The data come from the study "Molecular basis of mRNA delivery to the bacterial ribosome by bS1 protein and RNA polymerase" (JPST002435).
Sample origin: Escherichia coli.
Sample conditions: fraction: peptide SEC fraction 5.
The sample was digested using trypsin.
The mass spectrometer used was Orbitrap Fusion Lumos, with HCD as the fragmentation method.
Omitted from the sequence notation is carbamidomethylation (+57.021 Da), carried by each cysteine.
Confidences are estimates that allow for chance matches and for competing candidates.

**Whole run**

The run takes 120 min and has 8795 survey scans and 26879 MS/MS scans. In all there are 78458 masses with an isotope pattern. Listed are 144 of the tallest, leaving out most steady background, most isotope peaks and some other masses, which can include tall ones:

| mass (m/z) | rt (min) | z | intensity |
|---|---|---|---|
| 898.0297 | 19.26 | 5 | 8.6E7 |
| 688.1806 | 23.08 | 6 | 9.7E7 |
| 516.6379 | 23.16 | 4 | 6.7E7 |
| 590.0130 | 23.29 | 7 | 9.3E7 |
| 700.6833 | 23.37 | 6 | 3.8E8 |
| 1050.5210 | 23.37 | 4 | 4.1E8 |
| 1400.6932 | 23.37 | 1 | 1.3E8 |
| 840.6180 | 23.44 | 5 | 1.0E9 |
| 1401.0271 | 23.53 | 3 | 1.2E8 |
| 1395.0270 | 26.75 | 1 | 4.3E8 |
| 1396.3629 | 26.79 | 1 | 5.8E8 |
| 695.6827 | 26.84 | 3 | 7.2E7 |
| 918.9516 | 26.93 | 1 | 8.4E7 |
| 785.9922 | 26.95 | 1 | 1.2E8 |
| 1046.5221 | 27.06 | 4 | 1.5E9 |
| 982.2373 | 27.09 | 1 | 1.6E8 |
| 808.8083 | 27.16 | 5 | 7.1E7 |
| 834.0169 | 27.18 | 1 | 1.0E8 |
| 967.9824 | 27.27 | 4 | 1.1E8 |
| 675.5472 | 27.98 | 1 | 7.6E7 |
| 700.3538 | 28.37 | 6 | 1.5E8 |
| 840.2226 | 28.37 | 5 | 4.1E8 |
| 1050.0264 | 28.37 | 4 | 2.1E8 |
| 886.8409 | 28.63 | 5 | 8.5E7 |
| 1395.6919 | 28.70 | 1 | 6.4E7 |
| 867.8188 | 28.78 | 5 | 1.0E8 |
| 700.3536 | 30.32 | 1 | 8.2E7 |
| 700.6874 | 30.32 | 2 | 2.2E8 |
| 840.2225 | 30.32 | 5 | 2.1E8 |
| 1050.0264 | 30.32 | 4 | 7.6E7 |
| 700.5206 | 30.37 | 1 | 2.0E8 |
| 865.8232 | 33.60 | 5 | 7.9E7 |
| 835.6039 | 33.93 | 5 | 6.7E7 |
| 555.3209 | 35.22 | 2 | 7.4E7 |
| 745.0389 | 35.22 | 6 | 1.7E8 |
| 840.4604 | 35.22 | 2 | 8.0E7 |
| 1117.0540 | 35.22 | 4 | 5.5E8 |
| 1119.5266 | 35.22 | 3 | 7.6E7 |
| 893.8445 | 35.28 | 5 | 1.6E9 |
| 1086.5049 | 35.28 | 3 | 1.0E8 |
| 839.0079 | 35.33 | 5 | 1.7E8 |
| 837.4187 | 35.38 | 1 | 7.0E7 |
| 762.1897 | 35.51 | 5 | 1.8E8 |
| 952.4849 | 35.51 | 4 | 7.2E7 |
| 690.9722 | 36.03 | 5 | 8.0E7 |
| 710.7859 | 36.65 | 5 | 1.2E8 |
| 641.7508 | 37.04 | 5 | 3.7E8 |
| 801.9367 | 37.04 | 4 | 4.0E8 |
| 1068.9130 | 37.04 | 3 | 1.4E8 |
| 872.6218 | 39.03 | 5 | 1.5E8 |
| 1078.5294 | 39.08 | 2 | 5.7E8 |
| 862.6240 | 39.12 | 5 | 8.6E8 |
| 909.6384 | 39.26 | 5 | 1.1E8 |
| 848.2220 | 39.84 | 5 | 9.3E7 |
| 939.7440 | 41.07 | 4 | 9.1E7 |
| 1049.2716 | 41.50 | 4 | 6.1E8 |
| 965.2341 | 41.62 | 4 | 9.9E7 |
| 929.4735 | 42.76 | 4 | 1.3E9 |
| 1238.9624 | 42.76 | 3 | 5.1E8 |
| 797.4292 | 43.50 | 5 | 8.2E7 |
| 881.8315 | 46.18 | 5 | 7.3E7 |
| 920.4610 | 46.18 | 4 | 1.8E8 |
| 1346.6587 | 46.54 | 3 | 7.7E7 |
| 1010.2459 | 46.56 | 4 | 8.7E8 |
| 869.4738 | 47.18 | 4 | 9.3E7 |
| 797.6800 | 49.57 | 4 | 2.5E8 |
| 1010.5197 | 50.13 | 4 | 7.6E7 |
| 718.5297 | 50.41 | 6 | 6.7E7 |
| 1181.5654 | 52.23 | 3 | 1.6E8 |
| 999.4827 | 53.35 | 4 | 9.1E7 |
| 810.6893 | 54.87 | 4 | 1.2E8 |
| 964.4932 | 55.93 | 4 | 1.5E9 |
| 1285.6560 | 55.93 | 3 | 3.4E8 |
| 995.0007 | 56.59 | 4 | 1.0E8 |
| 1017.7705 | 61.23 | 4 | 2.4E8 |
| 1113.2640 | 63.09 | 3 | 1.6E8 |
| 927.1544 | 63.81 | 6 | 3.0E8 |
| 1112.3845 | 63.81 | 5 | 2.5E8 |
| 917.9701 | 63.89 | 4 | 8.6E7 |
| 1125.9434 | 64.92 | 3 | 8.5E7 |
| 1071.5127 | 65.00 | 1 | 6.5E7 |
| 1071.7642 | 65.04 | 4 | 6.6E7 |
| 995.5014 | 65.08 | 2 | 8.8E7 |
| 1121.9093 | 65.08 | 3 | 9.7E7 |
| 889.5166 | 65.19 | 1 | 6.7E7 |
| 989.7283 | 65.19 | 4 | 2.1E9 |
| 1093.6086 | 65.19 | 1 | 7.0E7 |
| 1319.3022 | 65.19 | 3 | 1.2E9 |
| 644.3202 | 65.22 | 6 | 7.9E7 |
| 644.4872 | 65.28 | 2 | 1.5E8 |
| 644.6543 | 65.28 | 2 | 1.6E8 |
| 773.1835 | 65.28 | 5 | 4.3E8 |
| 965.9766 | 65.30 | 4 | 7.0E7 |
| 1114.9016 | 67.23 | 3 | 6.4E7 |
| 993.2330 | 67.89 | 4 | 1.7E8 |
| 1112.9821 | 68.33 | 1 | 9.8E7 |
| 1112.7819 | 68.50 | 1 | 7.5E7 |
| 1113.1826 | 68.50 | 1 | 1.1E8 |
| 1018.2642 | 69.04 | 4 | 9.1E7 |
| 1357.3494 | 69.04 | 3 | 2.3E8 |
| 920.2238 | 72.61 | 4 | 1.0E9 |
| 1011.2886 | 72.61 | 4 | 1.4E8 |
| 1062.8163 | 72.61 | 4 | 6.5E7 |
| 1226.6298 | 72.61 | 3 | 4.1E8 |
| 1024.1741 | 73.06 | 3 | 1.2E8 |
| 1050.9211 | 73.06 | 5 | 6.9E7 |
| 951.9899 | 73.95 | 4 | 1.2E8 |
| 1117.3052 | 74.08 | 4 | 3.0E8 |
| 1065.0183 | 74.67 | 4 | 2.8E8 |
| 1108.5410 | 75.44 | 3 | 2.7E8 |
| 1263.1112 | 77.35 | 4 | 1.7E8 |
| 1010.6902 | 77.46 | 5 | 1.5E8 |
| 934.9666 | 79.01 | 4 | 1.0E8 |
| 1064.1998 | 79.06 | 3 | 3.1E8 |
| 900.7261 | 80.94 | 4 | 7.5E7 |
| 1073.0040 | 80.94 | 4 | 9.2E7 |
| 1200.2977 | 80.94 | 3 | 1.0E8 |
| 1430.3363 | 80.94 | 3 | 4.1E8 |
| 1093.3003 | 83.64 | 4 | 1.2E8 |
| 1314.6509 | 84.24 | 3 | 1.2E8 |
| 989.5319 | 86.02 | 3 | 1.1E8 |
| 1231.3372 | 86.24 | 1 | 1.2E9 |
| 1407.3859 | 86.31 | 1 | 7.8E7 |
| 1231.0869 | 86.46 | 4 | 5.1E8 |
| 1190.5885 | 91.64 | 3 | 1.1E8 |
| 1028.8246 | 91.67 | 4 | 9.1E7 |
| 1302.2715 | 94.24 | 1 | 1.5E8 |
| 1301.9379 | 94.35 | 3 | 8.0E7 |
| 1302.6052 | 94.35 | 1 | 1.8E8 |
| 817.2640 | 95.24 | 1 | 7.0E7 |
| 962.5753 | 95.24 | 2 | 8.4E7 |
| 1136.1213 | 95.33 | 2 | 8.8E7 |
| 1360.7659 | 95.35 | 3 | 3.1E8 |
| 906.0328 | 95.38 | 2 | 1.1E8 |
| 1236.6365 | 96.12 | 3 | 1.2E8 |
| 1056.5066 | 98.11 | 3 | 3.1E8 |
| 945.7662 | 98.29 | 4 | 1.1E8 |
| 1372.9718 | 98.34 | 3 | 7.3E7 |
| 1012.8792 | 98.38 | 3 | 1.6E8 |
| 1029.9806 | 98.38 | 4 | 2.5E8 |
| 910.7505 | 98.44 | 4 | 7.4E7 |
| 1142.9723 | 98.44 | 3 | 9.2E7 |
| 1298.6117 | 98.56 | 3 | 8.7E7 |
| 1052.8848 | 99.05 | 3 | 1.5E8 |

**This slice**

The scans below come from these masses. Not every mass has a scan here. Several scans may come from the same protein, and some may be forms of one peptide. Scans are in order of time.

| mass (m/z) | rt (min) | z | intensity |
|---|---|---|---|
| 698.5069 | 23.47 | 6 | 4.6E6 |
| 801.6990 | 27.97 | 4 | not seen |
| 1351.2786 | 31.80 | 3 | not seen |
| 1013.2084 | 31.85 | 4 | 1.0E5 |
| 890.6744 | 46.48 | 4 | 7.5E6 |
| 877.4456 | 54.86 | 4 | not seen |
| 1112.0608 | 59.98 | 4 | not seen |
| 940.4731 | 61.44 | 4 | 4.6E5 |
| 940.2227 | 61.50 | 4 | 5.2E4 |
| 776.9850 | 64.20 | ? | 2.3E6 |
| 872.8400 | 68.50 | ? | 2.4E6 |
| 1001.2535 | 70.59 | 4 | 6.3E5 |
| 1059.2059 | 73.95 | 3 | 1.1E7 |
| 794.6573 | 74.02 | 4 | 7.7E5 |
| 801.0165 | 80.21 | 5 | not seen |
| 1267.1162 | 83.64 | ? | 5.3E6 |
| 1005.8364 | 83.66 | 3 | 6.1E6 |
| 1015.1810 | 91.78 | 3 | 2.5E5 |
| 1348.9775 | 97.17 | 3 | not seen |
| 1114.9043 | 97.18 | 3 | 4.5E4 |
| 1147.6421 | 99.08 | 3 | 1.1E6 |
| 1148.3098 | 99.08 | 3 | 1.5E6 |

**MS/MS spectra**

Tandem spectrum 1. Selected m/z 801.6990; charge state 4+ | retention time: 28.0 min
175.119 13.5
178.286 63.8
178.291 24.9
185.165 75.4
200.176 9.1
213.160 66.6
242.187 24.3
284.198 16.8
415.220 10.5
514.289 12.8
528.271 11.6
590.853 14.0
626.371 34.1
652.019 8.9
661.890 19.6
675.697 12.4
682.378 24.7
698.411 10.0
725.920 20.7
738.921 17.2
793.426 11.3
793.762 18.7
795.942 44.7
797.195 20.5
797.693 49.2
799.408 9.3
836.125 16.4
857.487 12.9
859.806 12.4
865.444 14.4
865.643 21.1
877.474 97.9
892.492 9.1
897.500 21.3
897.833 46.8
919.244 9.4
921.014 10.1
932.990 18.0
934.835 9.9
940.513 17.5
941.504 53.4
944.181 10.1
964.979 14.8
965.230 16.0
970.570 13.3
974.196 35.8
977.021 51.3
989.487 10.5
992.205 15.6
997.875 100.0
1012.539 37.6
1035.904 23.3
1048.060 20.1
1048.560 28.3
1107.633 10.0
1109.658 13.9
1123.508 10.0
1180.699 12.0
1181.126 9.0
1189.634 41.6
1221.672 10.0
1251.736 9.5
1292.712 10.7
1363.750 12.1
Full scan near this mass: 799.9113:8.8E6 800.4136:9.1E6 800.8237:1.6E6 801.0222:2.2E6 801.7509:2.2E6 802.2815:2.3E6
Sequence: VLATEIAKPSVAAAQYNIAANHIDNVQIIR - 99%
From: tRNA/tmRNA (uracil-C(5))-methyltransferase (trmA, Q8X723)
Identified fragments: y1 (175.119), y7 (857.487), y8 (970.570), y9 (1107.633), y10 (1221.672), y11 (1292.712), y12 (1363.750), y12++ (682.378), y13++ (738.921), y14++ (795.942), y15++ (877.474), y16++ (941.504), y17++ (977.021), y18++ (1012.539), y19++ (1048.060), y22++ (1189.634), y22+++ (793.426), y23+++ (836.125), y24+++ (859.806), y25+++ (897.500), y26+++ (940.513), y27+++ (974.196), y28+++ (997.875), b2 (213.160), b3 (284.198), b5 (514.289), b7 (698.411), b11 (1109.658), b12 (1180.699), b12++ (590.853), b13 (1251.736), b13++ (626.371), b14++ (661.890), b15++ (725.920), b18++ (921.014), y16-NH3++ (932.990), y22-NH3++ (1181.126), a2 (185.165), parent-H2O++++ (797.195), internal-LATE (415.220), y22+++ isotope (793.762), y25+++ isotope (897.833), y19++ isotope (1048.560)

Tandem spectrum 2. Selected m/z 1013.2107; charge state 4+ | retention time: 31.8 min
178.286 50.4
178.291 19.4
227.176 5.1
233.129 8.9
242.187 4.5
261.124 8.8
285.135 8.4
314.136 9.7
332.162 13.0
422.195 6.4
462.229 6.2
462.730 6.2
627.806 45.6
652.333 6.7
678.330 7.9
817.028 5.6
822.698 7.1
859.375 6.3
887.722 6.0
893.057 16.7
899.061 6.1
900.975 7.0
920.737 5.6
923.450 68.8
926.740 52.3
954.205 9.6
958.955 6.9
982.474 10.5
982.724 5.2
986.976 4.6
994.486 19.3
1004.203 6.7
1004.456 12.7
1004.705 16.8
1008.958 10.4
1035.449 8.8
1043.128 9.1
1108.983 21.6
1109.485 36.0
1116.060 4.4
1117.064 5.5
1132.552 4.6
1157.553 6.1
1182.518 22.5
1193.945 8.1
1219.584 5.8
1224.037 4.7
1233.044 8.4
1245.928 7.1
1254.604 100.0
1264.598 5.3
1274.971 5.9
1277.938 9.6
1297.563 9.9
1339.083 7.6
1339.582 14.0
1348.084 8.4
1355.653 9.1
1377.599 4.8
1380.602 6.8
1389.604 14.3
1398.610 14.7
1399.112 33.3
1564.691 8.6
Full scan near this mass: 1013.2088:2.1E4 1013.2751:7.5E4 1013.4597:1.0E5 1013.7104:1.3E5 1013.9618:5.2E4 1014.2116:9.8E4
Sequence: FHHISTDEVYGDLHSTDDFFTETTPYAPSSPYSASK - 90%
From: dTDP-glucose 4,6-dehydratase 2 (rffG, P27830)
Identified fragments: y6 (652.333), y9 (923.450), y9++ (462.229), y10 (994.486), y11 (1157.553), y12 (1254.604), y12++ (627.806), y13 (1355.653), y13++ (678.330), b2 (285.135), b3 (422.195), b18++ (1035.449), b19++ (1108.983), b20++ (1182.518), b21++ (1233.044), b22++ (1297.563), b23++ (1348.084), b23+++ (899.061), b24++ (1398.610), b27+++ (1043.128), b21-H2O++ (1224.037), b23-H2O++ (1339.083), b24-H2O++ (1389.604), parent-NH3++++ (1008.958), internal-PY-CO (233.129), internal-PY (261.124), internal-PYA (332.162), y9++ isotope (462.730), b19++ isotope (1109.485), b23-H2O++ isotope (1339.582), b24++ isotope (1399.112)

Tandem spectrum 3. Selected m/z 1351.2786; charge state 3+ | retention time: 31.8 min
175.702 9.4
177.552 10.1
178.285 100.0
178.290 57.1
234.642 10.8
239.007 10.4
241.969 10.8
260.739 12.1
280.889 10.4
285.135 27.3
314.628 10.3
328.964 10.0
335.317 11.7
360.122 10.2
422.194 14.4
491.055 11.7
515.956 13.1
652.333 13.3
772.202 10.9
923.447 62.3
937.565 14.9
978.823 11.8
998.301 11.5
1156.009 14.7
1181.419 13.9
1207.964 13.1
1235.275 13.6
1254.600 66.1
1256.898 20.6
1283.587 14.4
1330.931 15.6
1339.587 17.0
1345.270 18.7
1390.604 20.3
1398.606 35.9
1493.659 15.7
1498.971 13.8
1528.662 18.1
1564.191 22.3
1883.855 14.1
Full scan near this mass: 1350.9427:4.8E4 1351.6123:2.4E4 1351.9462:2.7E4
Sequence: FHHISTDEVYGDLHSTDDFFTETTPYAPSSPYSASK with an M+2 precursor - 60%
From: dTDP-glucose 4,6-dehydratase 2 (rffG, P27830), if the peptide is right
Identified fragments: y6 (652.333), y9 (923.447), y12 (1254.600), b2 (285.135), b3 (422.194), b24++ (1398.606), b26++ (1528.662), b27++ (1564.191)

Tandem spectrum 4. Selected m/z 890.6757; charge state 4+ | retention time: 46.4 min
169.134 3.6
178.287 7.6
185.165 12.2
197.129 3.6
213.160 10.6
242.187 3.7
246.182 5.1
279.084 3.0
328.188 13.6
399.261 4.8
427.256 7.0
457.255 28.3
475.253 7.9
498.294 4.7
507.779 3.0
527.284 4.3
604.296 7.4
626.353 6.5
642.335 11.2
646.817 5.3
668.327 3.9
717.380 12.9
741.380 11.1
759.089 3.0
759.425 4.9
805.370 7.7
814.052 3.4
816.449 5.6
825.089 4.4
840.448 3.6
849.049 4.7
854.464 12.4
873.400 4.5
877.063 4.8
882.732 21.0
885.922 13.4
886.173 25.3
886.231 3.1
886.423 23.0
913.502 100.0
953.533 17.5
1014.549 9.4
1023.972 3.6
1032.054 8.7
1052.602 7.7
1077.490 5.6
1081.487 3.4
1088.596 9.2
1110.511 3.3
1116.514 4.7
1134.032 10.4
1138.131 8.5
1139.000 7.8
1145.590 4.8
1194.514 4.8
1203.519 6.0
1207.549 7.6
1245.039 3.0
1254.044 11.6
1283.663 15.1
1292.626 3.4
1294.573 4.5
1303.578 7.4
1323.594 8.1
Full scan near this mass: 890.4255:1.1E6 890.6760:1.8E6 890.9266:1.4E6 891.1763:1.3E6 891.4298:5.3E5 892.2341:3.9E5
Sequence: no peptide assigned
Several fragments fit a peptide of similar m/z: LVDVAQDLVVTEDDCGTHEGIM[+15.9949]MTPVIEGGDVK, 4+, precursor 890.42. Ions: b2 (213.160), y2 (246.182), b3 (328.188), b4 (427.256), y5 (475.253), b5 (498.294), y6 (604.296), b6 (626.353), y7 (717.380), b7 (741.380), y8 (816.449), b8 (854.464), y9 (913.502), b9 (953.533), y10 (1014.549), b10 (1052.602), y11 (1145.590), y12 (1292.626)

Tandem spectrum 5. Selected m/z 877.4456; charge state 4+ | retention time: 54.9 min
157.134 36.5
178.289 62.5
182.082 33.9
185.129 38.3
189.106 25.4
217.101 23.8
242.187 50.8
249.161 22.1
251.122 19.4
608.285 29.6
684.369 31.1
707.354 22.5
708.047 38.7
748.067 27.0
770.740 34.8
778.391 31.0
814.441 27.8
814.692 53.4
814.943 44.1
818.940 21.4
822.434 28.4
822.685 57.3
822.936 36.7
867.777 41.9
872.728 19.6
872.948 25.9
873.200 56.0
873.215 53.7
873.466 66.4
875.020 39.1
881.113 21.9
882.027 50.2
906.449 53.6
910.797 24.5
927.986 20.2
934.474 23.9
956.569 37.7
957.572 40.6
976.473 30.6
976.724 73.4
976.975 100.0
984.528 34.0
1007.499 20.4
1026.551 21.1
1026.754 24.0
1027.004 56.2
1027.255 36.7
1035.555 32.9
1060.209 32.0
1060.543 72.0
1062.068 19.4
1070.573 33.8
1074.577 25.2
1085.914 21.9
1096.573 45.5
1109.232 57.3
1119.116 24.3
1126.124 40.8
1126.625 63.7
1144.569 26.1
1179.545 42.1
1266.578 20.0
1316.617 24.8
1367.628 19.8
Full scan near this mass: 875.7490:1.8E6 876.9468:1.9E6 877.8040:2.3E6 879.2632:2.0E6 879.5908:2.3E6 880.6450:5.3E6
Sequence: FMAQMLTHIAGDKPVTILTATSGDTGAAVAHAFY - 90%
From: Threonine synthase (thrC, P00934)
Identified fragments: y1 (182.082), y5 (608.285), y6 (707.354), y7 (778.391), y9 (906.449), y10 (1007.499), y12 (1179.545), y13 (1266.578), y14 (1367.628), b10 (1144.569), b12 (1316.617), b17++ (927.986), b18++ (984.528), b20++ (1070.573), b25+++ (867.777), b32+++ (1060.209), b33+++ (1109.232), b20-NH3++ (1062.068), a2 (251.122), parent-H2O++++ (872.948), parent-H2O++++ isotope (873.200), b32+++ isotope (1060.543)

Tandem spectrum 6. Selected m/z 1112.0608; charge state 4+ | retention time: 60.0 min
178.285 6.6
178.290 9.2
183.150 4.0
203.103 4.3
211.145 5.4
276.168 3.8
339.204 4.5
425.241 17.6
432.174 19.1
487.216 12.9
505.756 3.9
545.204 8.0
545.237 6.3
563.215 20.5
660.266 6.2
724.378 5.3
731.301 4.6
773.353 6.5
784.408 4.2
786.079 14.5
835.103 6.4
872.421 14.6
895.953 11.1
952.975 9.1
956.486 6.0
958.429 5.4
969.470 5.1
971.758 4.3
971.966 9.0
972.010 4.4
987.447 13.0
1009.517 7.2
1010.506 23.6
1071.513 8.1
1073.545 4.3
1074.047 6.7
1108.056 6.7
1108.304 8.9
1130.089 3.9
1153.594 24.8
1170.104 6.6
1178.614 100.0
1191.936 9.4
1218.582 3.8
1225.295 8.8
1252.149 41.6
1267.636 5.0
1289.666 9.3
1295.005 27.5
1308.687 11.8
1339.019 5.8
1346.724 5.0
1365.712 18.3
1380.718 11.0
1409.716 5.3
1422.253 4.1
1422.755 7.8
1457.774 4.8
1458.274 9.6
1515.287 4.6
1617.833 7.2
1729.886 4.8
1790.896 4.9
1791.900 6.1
Sequence: TTNDMPIVDPQGFDALNLFPLQINPHFTNALPEGHKGETR - 99%
From: Peptidase E (pepE, P0A7C7)
Identified fragments: y2 (276.168), y7 (784.408), y9 (1010.506), y9++ (505.756), y13 (1409.716), y16 (1790.896), y16++ (895.953), y17++ (952.975), y18++ (1009.517), y19++ (1073.545), y20++ (1130.089), y21++ (1178.614), y21+++ (786.079), y22++ (1252.149), y22+++ (835.103), y24++ (1365.712), y25++ (1422.253), y26++ (1457.774), y27++ (1515.287), y31++ (1729.886), y31+++ (1153.594), y32+++ (1191.936), y35+++ (1295.005), b2 (203.103), b4 (432.174), b5 (563.215), b6 (660.266), b7 (773.353), b8 (872.421), b9 (987.447), y21-NH3++ (1170.104), b5-H2O (545.204), internal-PI-CO (183.150), internal-PI (211.145), internal-PLQ (339.204), internal-PIVD (425.241), internal-PQGFD (545.237), y19++ isotope (1074.047), y25++ isotope (1422.755), y26++ isotope (1458.274), y16 isotope (1791.900)

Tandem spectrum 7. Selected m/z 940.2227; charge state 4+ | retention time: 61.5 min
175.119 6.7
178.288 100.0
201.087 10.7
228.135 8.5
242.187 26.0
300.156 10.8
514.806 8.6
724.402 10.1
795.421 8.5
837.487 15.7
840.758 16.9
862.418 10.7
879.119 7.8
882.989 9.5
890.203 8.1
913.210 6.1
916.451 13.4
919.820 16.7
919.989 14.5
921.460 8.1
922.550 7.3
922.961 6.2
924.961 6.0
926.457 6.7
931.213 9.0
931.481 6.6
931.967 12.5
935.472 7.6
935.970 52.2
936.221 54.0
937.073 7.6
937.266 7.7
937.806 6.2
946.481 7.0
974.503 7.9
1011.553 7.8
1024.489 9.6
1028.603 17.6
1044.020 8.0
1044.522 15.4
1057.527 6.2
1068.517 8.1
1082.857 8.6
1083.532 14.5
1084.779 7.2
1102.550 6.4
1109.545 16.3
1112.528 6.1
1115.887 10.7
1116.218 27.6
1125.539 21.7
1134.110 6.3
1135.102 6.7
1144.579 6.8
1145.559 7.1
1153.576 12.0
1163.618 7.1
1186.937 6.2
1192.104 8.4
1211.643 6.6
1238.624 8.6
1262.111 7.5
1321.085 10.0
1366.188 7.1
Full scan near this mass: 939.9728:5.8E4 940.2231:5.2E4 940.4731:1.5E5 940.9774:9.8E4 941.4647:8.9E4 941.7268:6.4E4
Sequence: EAVLVDIRDPQSFAMGHAVQAFHLTNDTLGAFMR - 90%
From: Thiosulfate sulfurtransferase GlpE (glpE, Q8X6Z5)
Identified fragments: y1 (175.119), y7 (795.421), y9 (1024.489), y10 (1125.539), y11 (1238.624), y17++ (946.481), y25+++ (916.451), y28+++ (1044.522), y29+++ (1082.857), y30+++ (1115.887), y31+++ (1153.576), y32++++ (890.203), b2 (201.087), b3 (300.156), b9 (1011.553), b22++ (1192.104), b23+++ (840.758), b31+++ (1102.550), b17-H2O++ (924.961), b21-H2O++ (1109.545), parent-NH3++++ (935.970), parent-NH3++++ isotope (936.221), y30+++ isotope (1116.218)

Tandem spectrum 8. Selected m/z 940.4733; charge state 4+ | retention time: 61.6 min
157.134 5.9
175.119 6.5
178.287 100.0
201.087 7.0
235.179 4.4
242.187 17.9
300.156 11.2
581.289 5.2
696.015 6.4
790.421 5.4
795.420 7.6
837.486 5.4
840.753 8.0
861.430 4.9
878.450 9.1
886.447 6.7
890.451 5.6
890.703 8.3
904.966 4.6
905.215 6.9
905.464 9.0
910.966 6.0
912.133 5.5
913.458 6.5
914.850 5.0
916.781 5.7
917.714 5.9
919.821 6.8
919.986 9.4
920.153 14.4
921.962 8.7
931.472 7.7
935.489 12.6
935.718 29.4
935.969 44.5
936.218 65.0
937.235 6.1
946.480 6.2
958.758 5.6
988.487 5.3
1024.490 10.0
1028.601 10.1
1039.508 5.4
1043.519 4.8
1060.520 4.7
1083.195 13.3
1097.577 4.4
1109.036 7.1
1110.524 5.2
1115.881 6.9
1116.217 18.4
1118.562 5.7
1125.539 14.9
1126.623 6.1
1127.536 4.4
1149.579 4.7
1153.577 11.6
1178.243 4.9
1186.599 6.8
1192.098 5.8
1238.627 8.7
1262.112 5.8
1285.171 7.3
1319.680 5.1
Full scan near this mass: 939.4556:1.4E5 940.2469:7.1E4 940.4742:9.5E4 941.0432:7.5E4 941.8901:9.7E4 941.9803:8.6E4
Sequence: EAVLVDIRDPQSFAMGHAVQAFHLTNDTLGAFMR with an M+1 precursor - 90%
From: Thiosulfate sulfurtransferase GlpE (glpE, Q8X6Z5)
Identified fragments: y1 (175.119), y5 (581.289), y7 (795.420), y9 (1024.490), y10 (1125.539), y11 (1238.627), y15++ (861.430), y16++ (910.966), y17++ (946.480), y19++ (1043.519), y19+++ (696.015), y20++ (1109.036), y30+++ (1115.881), y31+++ (1153.577), y32+++ (1186.599), b2 (201.087), b3 (300.156), b21++ (1118.562), b22++ (1192.098), b23+++ (840.753), b24+++ (878.450), b25+++ (912.133), b27+++ (988.487), parent-H2O++++ (935.718), parent-NH3++++ (935.969), parent-NH3++++ isotope (936.218), y30+++ isotope (1116.217)

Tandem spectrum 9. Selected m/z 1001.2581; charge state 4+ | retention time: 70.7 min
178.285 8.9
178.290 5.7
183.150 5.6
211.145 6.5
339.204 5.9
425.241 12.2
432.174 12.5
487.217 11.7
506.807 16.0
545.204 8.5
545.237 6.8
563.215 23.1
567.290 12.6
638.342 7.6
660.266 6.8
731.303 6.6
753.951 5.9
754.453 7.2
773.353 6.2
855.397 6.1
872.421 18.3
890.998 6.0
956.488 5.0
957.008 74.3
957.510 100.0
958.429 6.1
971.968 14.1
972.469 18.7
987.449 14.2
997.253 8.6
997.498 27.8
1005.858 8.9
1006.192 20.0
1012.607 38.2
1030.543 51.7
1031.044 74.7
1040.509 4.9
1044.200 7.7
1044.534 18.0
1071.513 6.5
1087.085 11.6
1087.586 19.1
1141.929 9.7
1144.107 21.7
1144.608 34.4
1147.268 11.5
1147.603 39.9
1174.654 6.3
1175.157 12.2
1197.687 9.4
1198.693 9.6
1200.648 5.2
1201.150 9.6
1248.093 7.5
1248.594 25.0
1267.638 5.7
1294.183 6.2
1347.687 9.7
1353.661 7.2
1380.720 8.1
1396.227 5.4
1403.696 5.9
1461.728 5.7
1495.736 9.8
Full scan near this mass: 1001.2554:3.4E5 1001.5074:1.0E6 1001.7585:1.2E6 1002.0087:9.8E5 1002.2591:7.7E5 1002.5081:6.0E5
Compared with scan 6, the neutral mass is about 443.21 Da lighter. Recurring here: that scan's b4, b5, b6, b7, b8 and b9. Shifted by that mass, divided by the ion's charge: scan 6's y9 to 567.290 (y5 here), y16 to 1347.687 (y12 here), y21++ to 957.008 (y17++ here), y21+++ to 638.342 (y17+++ here), y22++ to 1030.543 (y18++ here).
Sequence: TTNDMPIVDPQGFDALNLFPLQINPHFTNALPEGHK - 90%
From: Peptidase E (pepE, P0A7C7)
Identified fragments: y5 (567.290), y12 (1347.687), y13 (1461.728), y17++ (957.008), y17+++ (638.342), y18++ (1030.543), y19++ (1087.085), y20++ (1144.107), y21++ (1200.648), y27+++ (1005.858), y28+++ (1044.200), y31+++ (1147.268), b4 (432.174), b5 (563.215), b6 (660.266), b7 (773.353), b8 (872.421), b9 (987.449), b5-H2O (545.204), b8-NH3 (855.397), internal-PLQ (339.204), internal-PIVD (425.241), internal-PQGFD (545.237), y17++ isotope (957.510), y27+++ isotope (1006.192), y18++ isotope (1031.044), y28+++ isotope (1044.534), y19++ isotope (1087.586), y20++ isotope (1144.608), y31+++ isotope (1147.603), y21++ isotope (1201.150)

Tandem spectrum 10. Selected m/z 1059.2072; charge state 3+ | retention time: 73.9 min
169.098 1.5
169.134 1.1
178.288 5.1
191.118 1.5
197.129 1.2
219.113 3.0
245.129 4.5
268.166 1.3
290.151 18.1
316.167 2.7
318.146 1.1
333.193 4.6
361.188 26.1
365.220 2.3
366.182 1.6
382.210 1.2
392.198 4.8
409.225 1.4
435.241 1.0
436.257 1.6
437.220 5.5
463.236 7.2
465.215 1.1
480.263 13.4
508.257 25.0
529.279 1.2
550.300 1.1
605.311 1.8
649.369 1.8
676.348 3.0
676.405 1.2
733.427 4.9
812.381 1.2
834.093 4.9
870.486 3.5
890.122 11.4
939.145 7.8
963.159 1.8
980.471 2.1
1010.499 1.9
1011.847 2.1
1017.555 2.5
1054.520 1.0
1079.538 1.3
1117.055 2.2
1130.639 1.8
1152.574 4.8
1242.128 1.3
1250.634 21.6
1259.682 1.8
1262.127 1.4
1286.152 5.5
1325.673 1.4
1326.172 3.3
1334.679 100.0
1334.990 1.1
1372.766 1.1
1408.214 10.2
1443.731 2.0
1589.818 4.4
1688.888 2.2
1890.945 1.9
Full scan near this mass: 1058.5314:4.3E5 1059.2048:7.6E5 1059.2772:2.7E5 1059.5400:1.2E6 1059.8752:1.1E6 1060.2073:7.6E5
Sequence: AAFAFPAPVANVESDVGCLELFHGPTLAFK - 99%
From: Threonine synthase (thrC, P00934)
Identified fragments: y3 (365.220), y6 (676.405), y7 (733.427), y8 (870.486), y9 (1017.555), y10 (1130.639), y11 (1259.682), y12 (1372.766), y14 (1589.818), y15 (1688.888), y17 (1890.945), y18++ (1010.499), y20++ (1117.055), y21++ (1152.574), y23++ (1250.634), y24++ (1286.152), y25++ (1334.679), y26++ (1408.214), y27++ (1443.731), y28+++ (1011.847), b3 (290.151), b4 (361.188), b5 (508.257), b6 (605.311), b7 (676.348), y23-NH3++ (1242.128), y25-H2O++ (1325.673), y25-NH3++ (1326.172), a4 (333.193), a5 (480.263), internal-PA (169.098), internal-PV-CO (169.134), internal-AF-CO (191.118), internal-PV (197.129), internal-AF (219.113), internal-FP (245.129), internal-APV (268.166), internal-AFP (316.167), internal-FAF (366.182), internal-PVAN (382.210), internal-PAPVA (436.257), internal-AFAF (437.220), internal-FAFP (463.236), internal-PAPVAN (550.300)

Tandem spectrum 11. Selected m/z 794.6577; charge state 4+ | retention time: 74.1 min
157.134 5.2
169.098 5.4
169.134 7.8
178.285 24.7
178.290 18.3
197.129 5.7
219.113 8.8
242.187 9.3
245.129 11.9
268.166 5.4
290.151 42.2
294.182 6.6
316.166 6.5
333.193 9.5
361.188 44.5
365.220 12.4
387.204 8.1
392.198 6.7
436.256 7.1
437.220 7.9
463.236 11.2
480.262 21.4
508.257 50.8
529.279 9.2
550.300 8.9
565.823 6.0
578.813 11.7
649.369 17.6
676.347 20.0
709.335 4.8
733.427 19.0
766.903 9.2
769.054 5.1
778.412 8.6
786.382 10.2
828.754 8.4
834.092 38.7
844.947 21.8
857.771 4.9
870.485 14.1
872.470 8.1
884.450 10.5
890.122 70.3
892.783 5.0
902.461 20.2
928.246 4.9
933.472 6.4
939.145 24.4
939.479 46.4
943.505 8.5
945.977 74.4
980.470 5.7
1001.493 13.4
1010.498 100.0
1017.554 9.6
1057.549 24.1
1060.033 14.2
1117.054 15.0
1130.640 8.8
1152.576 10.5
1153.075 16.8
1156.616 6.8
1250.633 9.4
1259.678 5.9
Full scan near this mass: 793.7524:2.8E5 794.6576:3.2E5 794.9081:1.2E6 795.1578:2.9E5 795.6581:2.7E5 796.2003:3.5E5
Same neutral mass as scan 10, in a different charge state and at about the same time. The peaks in common include that scan's y8, y9, y10, y11, y18++, y20++, y21++ and y23++.
Sequence: AAFAFPAPVANVESDVGCLELFHGPTLAFK - 99%
From: Threonine synthase (thrC, P00934)
Identified fragments: y2 (294.182), y3 (365.220), y7 (733.427), y8 (870.485), y9 (1017.554), y10 (1130.640), y10++ (565.823), y11 (1259.678), y13++ (766.903), y15++ (844.947), y16++ (902.461), y17++ (945.977), y18++ (1010.498), y19++ (1060.033), y20++ (1117.054), y21++ (1152.576), y23++ (1250.633), y23+++ (834.092), y24+++ (857.771), y25+++ (890.122), y26+++ (939.145), b3 (290.151), b4 (361.188), b5 (508.257), b7 (676.347), b9 (872.470), b10 (943.505), b11 (1057.549), b12 (1156.616), y18-H2O++ (1001.493), a4 (333.193), a5 (480.262), internal-PA (169.098), internal-PV-CO (169.134), internal-PV (197.129), internal-AF (219.113), internal-FP (245.129), internal-APV (268.166), internal-AFP (316.166), internal-AFPA (387.204), internal-PAPVA (436.256), internal-AFAF (437.220), internal-FAFP (463.236), internal-PAPVAN (550.300), y26+++ isotope (939.479), y21++ isotope (1153.075)

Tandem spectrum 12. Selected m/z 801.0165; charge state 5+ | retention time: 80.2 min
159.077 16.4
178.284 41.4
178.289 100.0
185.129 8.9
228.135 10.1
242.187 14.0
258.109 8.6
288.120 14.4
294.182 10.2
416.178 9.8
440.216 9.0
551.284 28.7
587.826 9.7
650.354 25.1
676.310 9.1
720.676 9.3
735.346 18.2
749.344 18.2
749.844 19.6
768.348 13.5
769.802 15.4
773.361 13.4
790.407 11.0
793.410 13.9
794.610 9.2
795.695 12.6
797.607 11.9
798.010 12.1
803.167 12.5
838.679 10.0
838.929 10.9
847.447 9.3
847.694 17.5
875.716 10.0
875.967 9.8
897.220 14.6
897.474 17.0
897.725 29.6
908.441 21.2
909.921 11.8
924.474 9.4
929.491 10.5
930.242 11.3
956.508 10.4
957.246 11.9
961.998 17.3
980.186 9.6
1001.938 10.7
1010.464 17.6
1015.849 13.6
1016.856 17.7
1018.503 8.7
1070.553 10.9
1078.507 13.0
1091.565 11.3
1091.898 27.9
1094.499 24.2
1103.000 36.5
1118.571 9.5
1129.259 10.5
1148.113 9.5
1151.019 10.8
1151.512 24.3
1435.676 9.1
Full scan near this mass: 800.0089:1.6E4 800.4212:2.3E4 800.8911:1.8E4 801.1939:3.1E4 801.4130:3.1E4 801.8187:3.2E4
Sequence: SAEQSLINLATDHLDLLLIHRPDPLMDADE[+14.0157]VADAFK - 40%
From: Oxidoreductase YdhF (ydhF, P76187), if the peptide is right
Identified fragments: y2 (294.182), y5 (551.284), y6 (650.354), y7 (793.410), y8 (908.441), y10 (1094.499), y13 (1435.676), y27+++ (1015.849), y29+++ (1091.565), y30+++ (1129.259), b2 (159.077), b3 (288.120), b4 (416.178), b9 (956.508), y18-H2O++ (1018.503), parent-NH3^5 (797.607), internal-ADA (258.109), y29+++ isotope (1091.898)

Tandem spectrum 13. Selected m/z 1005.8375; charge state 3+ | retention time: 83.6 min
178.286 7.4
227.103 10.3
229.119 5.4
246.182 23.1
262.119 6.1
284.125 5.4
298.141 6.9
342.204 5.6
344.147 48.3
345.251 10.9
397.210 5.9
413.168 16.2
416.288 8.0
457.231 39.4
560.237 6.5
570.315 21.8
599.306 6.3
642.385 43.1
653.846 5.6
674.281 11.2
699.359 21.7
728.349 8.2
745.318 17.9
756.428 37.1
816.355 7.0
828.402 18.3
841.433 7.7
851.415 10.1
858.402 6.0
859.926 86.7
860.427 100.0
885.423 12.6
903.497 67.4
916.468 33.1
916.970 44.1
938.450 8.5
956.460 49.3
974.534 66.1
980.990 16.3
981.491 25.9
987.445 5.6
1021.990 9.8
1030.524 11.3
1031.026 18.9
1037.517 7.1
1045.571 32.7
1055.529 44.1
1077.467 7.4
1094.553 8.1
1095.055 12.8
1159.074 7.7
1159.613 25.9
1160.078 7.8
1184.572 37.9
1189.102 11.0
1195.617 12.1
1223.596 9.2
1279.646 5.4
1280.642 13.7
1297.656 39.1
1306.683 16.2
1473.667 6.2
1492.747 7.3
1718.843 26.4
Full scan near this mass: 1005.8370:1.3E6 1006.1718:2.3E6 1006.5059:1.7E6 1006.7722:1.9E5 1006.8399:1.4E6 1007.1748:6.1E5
Sequence: DDLLLEEGAVELPEGEFNAAFNPEAVVK - 99%
From: 3-mercaptopyruvate sulfurtransferase (sseA, P58388)
Identified fragments: y2 (246.182), y3 (345.251), y4 (416.288), y6 (642.385), y7 (756.428), y8 (903.497), y9 (974.534), y10 (1045.571), y11 (1159.613), y12 (1306.683), y12++ (653.846), y14 (1492.747), y16 (1718.843), y16++ (859.926), y17++ (916.468), y18++ (980.990), y19++ (1030.524), y21++ (1094.553), y22++ (1159.074), y23++ (1223.596), b3 (344.147), b4 (457.231), b5 (570.315), b6 (699.359), b7 (828.402), b8 (885.423), b9 (956.460), b10 (1055.529), b11 (1184.572), b12 (1297.656), y16-NH3++ (851.415), b9-H2O (938.450), b10-H2O (1037.517), b12-H2O (1279.646), internal-PE (227.103), internal-DL (229.119), internal-FN (262.119), internal-PEG (284.125), internal-PEA (298.141), internal-DLL (342.204), internal-LPEG (397.210), internal-PEGE (413.168), internal-PEGEF (560.237), internal-PEGEFN (674.281), y16++ isotope (860.427), y17++ isotope (916.970), y18++ isotope (981.491), y19++ isotope (1031.026), y21++ isotope (1095.055)

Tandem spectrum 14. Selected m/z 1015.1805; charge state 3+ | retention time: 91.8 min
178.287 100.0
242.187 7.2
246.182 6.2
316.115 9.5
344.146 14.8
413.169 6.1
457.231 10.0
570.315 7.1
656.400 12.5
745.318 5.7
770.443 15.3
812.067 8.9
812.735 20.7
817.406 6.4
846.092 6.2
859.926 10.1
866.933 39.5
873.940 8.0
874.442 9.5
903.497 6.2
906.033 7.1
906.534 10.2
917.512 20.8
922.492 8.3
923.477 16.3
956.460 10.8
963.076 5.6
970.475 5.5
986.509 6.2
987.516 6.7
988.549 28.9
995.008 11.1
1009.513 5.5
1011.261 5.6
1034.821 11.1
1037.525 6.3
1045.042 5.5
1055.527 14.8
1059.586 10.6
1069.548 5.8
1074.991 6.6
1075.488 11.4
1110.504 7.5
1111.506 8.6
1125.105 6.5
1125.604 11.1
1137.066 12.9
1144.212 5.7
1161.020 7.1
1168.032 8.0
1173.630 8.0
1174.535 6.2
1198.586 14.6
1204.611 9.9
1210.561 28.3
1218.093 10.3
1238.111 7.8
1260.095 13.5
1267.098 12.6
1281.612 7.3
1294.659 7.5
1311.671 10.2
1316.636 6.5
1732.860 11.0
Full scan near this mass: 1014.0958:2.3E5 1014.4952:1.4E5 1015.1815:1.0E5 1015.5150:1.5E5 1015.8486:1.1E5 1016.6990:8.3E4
Compared with scan 13, this peptide measures about 28.03 Da heavier. Recurring here: that scan's b3, b4, b5, b9, b10 and y2. Shifted by that mass, divided by the ion's charge: that scan's y18++ to 995.008.
Sequence: DDLLLEEGAVE[+14.0157]LPEGEFNAAFNPE[+14.0157]AVVK - 70%; or DDLLLE[+14.0157]EGAVELPEGEFNAAFNPE[+14.0157]AVVK - 10%; or DDLLLEE[+14.0157]GAVELPEGEFNAAFNPE[+14.0157]AVVK - 10%
The site of the modification is ambiguous.
From: 3-mercaptopyruvate sulfurtransferase (sseA, P58388)
Identified fragments, assuming the first: y2 (246.182), y6 (656.400), y7 (770.443), y8 (917.512), y9 (988.549), y10 (1059.586), y11 (1173.630), y16 (1732.860), y16++ (866.933), y17++ (923.477), y18++ (995.008), b3 (344.146), b4 (457.231), b5 (570.315), b9 (956.460), b10 (1055.527), b11 (1198.586), b12 (1311.671), b10-H2O (1037.525), parent-NH3+++ (1009.513), internal-EEG (316.115), internal-PEGE (413.169)

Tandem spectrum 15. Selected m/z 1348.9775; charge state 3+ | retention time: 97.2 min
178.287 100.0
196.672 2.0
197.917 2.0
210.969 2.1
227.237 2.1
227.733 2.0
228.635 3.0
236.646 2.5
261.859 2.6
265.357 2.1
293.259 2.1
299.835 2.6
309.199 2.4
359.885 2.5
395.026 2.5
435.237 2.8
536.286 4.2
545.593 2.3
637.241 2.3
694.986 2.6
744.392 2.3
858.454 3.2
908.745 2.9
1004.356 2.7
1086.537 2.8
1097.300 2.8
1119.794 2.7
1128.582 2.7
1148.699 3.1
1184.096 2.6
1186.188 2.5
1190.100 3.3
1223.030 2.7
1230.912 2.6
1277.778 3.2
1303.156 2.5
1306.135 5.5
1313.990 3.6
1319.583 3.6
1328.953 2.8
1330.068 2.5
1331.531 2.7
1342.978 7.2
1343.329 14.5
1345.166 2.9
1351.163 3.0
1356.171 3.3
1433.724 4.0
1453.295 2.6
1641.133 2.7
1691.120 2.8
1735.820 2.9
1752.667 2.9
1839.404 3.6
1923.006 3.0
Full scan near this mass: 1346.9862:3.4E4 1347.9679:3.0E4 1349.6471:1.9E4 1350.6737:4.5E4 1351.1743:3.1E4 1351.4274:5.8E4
Sequence: unassigned

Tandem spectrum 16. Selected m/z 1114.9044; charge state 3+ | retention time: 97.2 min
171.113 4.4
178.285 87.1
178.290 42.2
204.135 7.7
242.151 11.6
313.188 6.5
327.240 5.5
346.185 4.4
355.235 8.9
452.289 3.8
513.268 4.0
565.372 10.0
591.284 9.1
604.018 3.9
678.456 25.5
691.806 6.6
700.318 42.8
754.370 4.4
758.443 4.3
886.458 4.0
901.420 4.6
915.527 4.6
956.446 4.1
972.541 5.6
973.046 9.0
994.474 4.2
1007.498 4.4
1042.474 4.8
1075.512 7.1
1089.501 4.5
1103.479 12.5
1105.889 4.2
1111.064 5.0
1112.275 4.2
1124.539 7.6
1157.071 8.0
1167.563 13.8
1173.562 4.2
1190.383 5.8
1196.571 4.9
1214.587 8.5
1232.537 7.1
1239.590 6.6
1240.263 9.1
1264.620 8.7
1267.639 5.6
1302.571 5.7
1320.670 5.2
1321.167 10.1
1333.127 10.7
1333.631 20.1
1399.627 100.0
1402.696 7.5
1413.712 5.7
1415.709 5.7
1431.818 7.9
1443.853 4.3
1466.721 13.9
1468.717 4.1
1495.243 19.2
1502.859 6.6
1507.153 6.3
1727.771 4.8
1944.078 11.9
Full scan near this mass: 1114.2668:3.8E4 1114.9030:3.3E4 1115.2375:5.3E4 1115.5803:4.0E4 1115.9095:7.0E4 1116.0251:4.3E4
Sequence: GIALPILPWWNAVAINDVPAQSDFYSSANGR - 99%
From: Uncharacterized chaperone protein YegD (yegD, P36928)
Identified fragments: y3 (346.185), y6 (591.284), y8 (901.420), y10 (1103.479), y12 (1302.571), y13 (1399.627), y13++ (700.318), y16 (1727.771), y18++ (956.446), y24++ (1333.127), b2 (171.113), b3 (242.151), b4 (355.235), b5 (452.289), b6 (565.372), b7 (678.456), b13 (1431.818), b14 (1502.859), b18 (1944.078), y13-NH3++ (691.806), a4 (327.240), internal-PWWNAV (754.370), y24++ isotope (1333.631)

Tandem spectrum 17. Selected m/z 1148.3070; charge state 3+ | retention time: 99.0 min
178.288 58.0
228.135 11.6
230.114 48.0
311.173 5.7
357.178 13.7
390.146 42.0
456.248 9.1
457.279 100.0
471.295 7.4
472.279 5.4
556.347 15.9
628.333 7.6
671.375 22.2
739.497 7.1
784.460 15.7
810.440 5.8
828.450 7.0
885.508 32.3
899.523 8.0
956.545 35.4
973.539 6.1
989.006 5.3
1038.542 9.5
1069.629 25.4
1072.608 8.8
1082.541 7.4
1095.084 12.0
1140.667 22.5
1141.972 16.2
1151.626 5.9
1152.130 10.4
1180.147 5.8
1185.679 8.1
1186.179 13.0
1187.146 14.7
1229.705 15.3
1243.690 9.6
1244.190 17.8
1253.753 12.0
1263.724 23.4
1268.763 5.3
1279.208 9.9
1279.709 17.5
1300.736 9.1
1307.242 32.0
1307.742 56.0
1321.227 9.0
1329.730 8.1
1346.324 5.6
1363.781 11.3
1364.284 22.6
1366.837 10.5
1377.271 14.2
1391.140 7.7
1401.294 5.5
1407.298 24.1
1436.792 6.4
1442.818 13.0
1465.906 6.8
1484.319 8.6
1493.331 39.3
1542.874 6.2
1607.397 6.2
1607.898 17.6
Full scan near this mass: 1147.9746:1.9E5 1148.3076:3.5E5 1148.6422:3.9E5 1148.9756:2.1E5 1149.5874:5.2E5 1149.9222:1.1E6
Sequence: unassigned

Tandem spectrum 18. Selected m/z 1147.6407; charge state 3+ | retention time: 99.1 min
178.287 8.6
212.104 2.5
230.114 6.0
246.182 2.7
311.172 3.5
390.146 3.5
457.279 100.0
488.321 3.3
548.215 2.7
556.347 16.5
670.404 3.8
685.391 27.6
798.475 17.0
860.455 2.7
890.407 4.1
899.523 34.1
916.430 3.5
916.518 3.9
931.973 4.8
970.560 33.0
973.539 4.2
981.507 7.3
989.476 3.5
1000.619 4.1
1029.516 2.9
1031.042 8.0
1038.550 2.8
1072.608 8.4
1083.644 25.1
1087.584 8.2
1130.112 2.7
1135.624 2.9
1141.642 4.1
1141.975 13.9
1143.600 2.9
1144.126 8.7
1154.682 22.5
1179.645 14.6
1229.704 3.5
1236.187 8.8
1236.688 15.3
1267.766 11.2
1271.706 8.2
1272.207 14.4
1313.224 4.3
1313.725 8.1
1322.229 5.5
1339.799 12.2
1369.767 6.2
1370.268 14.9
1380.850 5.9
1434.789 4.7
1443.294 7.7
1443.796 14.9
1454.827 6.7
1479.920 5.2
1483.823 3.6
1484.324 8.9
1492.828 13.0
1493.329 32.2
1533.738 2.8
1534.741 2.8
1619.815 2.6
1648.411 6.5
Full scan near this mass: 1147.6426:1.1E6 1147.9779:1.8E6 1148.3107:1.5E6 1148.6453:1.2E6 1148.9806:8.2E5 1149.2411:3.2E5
Sequence: unidentified

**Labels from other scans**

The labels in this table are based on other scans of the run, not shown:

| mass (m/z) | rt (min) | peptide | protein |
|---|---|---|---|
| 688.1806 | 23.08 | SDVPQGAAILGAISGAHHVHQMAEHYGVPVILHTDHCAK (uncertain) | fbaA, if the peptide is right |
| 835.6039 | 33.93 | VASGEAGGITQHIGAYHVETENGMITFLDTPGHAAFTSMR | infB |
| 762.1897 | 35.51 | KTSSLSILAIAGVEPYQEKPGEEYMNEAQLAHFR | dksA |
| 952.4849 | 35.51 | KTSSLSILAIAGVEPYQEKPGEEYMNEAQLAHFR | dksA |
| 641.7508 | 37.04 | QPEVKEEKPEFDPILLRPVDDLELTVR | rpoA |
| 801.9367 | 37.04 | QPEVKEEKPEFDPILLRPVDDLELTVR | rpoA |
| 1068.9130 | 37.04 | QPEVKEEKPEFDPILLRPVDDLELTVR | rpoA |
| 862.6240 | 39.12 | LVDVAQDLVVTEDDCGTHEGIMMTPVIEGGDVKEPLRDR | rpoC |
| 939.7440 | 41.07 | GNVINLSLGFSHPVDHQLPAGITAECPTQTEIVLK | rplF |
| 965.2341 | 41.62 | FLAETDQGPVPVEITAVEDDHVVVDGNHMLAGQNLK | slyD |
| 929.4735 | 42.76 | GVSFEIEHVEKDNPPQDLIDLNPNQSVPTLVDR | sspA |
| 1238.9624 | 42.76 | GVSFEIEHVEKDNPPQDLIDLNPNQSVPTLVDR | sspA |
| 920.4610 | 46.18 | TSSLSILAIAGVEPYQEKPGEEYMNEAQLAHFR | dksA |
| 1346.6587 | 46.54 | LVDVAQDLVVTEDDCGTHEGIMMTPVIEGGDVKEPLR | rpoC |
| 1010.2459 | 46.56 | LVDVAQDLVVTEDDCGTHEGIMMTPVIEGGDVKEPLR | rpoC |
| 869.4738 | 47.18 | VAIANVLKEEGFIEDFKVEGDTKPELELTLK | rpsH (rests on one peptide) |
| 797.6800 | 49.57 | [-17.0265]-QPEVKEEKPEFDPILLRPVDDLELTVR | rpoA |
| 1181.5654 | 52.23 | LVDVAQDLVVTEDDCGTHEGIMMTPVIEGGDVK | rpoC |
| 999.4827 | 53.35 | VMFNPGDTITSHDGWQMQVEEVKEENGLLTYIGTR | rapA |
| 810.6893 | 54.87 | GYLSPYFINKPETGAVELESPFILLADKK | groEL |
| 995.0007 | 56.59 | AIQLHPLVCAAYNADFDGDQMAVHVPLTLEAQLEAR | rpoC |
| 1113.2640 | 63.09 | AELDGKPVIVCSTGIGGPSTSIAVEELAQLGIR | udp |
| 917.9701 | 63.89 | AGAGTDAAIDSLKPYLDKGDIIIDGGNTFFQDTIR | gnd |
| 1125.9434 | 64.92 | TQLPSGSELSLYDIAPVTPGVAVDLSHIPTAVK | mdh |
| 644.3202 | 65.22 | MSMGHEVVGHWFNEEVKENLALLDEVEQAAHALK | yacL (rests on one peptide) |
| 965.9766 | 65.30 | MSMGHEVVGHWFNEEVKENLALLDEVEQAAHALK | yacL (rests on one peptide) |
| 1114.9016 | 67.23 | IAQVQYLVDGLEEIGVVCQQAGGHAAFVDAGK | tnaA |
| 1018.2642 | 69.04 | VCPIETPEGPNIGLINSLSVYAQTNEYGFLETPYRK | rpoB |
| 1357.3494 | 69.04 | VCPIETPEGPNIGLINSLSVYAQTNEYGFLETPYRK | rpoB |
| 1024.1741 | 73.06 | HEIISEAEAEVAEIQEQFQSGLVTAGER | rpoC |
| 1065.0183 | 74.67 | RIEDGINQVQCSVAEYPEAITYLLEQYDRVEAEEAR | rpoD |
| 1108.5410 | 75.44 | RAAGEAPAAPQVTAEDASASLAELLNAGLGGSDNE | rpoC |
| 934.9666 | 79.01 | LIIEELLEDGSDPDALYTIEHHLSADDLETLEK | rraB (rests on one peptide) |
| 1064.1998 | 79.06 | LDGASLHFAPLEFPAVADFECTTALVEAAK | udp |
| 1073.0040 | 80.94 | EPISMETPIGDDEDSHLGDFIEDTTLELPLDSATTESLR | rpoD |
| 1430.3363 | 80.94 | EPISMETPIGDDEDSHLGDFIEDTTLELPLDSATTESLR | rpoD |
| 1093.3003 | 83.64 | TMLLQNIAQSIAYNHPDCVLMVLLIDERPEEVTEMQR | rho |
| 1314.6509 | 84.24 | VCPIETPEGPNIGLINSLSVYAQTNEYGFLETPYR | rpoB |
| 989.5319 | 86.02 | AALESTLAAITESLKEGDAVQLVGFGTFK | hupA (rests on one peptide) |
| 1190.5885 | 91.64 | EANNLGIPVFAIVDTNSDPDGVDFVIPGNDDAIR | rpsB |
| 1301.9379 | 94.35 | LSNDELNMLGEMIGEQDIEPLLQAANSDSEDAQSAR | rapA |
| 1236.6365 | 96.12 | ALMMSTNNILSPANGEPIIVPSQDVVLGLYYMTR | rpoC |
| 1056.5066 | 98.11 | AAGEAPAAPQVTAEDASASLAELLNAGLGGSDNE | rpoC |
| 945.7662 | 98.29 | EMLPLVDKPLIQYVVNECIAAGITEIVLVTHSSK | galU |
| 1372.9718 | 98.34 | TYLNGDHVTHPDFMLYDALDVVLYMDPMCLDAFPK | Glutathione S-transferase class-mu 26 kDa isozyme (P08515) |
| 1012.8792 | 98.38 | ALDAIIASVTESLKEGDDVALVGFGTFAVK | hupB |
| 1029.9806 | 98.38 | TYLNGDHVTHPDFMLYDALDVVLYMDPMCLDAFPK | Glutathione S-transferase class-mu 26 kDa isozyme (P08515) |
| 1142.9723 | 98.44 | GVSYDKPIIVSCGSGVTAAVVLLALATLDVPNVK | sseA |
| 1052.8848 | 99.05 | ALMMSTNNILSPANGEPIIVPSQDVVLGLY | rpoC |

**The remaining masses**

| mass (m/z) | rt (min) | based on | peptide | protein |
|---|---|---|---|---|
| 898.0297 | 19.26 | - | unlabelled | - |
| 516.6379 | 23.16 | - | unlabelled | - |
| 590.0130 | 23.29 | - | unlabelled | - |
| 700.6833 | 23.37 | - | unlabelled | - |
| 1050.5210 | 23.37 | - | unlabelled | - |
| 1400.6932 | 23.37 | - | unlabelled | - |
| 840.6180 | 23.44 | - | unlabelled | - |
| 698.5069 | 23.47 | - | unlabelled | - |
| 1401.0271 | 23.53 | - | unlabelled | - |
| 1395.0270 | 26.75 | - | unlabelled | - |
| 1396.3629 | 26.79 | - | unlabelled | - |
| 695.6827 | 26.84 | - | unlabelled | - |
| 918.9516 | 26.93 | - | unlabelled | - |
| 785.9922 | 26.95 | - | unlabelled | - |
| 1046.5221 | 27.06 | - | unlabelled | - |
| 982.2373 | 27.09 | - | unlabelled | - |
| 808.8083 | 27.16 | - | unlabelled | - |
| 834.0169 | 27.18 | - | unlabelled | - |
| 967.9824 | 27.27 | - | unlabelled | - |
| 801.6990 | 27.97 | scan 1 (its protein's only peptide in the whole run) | VLATEIAKPSVAAAQYNIAANHIDNVQIIR | trmA (rests on one peptide) |
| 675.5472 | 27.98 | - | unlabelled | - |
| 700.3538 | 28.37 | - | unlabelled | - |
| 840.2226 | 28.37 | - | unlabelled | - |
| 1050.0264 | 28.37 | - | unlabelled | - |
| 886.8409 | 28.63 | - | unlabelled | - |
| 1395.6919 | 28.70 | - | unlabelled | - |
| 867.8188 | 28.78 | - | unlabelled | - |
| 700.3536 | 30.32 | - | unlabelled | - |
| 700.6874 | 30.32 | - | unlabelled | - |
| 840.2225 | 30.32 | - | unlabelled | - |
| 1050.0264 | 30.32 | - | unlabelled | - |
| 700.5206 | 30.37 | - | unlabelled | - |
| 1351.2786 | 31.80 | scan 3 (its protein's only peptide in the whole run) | FHHISTDEVYGDLHSTDDFFTETTPYAPSSPYSASK with an M+2 precursor (uncertain) | rffG, if the peptide is right (rests on one peptide) |
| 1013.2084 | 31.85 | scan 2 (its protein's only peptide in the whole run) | FHHISTDEVYGDLHSTDDFFTETTPYAPSSPYSASK | rffG (rests on one peptide) |
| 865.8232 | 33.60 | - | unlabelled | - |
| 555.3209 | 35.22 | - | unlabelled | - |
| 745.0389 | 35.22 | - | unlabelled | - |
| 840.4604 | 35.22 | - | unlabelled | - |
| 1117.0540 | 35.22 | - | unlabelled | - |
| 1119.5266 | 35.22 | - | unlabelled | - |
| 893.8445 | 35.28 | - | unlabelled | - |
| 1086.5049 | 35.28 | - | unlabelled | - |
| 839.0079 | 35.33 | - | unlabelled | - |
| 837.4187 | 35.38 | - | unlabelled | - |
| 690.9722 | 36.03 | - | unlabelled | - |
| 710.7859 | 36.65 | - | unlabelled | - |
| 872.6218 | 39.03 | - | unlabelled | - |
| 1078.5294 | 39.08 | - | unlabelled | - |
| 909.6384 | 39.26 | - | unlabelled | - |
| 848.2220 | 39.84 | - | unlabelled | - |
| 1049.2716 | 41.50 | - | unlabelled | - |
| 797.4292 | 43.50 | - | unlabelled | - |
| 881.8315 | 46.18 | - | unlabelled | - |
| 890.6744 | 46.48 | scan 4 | unlabelled | - |
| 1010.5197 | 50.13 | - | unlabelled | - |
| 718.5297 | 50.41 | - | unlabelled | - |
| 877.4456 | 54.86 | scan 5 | FMAQMLTHIAGDKPVTILTATSGDTGAAVAHAFY | thrC |
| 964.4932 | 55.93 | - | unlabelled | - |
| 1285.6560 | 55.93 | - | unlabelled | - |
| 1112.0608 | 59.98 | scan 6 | TTNDMPIVDPQGFDALNLFPLQINPHFTNALPEGHKGETR | pepE |
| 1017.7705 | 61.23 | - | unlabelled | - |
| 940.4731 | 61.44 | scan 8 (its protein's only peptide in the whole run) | EAVLVDIRDPQSFAMGHAVQAFHLTNDTLGAFMR with an M+1 precursor | glpE (rests on one peptide) |
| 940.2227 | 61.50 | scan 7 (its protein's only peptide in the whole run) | EAVLVDIRDPQSFAMGHAVQAFHLTNDTLGAFMR | glpE (rests on one peptide) |
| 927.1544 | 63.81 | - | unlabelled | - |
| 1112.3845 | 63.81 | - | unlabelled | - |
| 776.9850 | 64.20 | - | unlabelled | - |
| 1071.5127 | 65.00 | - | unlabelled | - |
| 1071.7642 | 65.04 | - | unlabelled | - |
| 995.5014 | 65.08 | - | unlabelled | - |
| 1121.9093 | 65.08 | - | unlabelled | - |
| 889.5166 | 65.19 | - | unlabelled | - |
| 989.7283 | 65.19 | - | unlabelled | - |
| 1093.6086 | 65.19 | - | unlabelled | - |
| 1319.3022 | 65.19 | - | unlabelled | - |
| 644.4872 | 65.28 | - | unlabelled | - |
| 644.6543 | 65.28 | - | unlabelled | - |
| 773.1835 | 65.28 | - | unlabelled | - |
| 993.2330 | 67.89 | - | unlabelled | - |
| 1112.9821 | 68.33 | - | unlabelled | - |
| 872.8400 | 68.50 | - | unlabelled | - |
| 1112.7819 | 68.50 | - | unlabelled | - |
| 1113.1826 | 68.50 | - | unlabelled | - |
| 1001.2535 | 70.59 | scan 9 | TTNDMPIVDPQGFDALNLFPLQINPHFTNALPEGHK | pepE |
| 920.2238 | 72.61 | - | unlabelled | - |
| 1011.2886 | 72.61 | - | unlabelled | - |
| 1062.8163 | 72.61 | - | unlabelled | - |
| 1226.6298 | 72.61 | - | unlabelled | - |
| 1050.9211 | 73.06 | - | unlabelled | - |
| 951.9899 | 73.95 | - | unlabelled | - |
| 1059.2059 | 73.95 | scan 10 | AAFAFPAPVANVESDVGCLELFHGPTLAFK | thrC |
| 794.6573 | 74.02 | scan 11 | AAFAFPAPVANVESDVGCLELFHGPTLAFK | thrC |
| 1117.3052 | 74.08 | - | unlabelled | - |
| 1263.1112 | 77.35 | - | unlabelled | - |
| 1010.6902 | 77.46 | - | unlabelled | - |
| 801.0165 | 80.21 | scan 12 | SAEQSLINLATDHLDLLLIHRPDPLMDADE[+14.0157]VADAFK (only a guess) | ydhF, if the peptide is right |
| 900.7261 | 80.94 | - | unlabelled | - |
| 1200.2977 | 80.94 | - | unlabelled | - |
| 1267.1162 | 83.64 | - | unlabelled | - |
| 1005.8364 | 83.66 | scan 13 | DDLLLEEGAVELPEGEFNAAFNPEAVVK | sseA |
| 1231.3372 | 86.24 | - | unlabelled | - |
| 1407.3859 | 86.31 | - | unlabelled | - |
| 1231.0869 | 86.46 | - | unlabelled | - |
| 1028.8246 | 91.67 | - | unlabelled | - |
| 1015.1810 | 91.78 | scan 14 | DDLLLEEGAVE[+14.0157]LPEGEFNAAFNPE[+14.0157]AVVK (site uncertain) | sseA |
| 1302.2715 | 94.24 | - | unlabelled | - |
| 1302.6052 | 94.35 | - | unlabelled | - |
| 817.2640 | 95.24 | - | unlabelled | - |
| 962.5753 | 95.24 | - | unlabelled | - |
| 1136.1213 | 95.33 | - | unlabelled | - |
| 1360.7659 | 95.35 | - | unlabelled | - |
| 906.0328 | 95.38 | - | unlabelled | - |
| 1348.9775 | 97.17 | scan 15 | unlabelled | - |
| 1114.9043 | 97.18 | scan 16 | GIALPILPWWNAVAINDVPAQSDFYSSANGR | yegD |
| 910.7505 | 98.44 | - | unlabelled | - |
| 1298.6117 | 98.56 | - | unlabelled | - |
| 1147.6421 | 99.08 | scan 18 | unlabelled | - |
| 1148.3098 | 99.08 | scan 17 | unlabelled | - |

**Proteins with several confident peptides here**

- Scans 5, 10 and 11: 2 peptides of Threonine synthase (thrC, P00934). These scans cover residues 78-107 and 113-146 of its 428 residues.
- Scans 6 and 9: 2 peptides of Peptidase E (pepE, P0A7C7). These scans cover residues 132-171 of its 229 residues.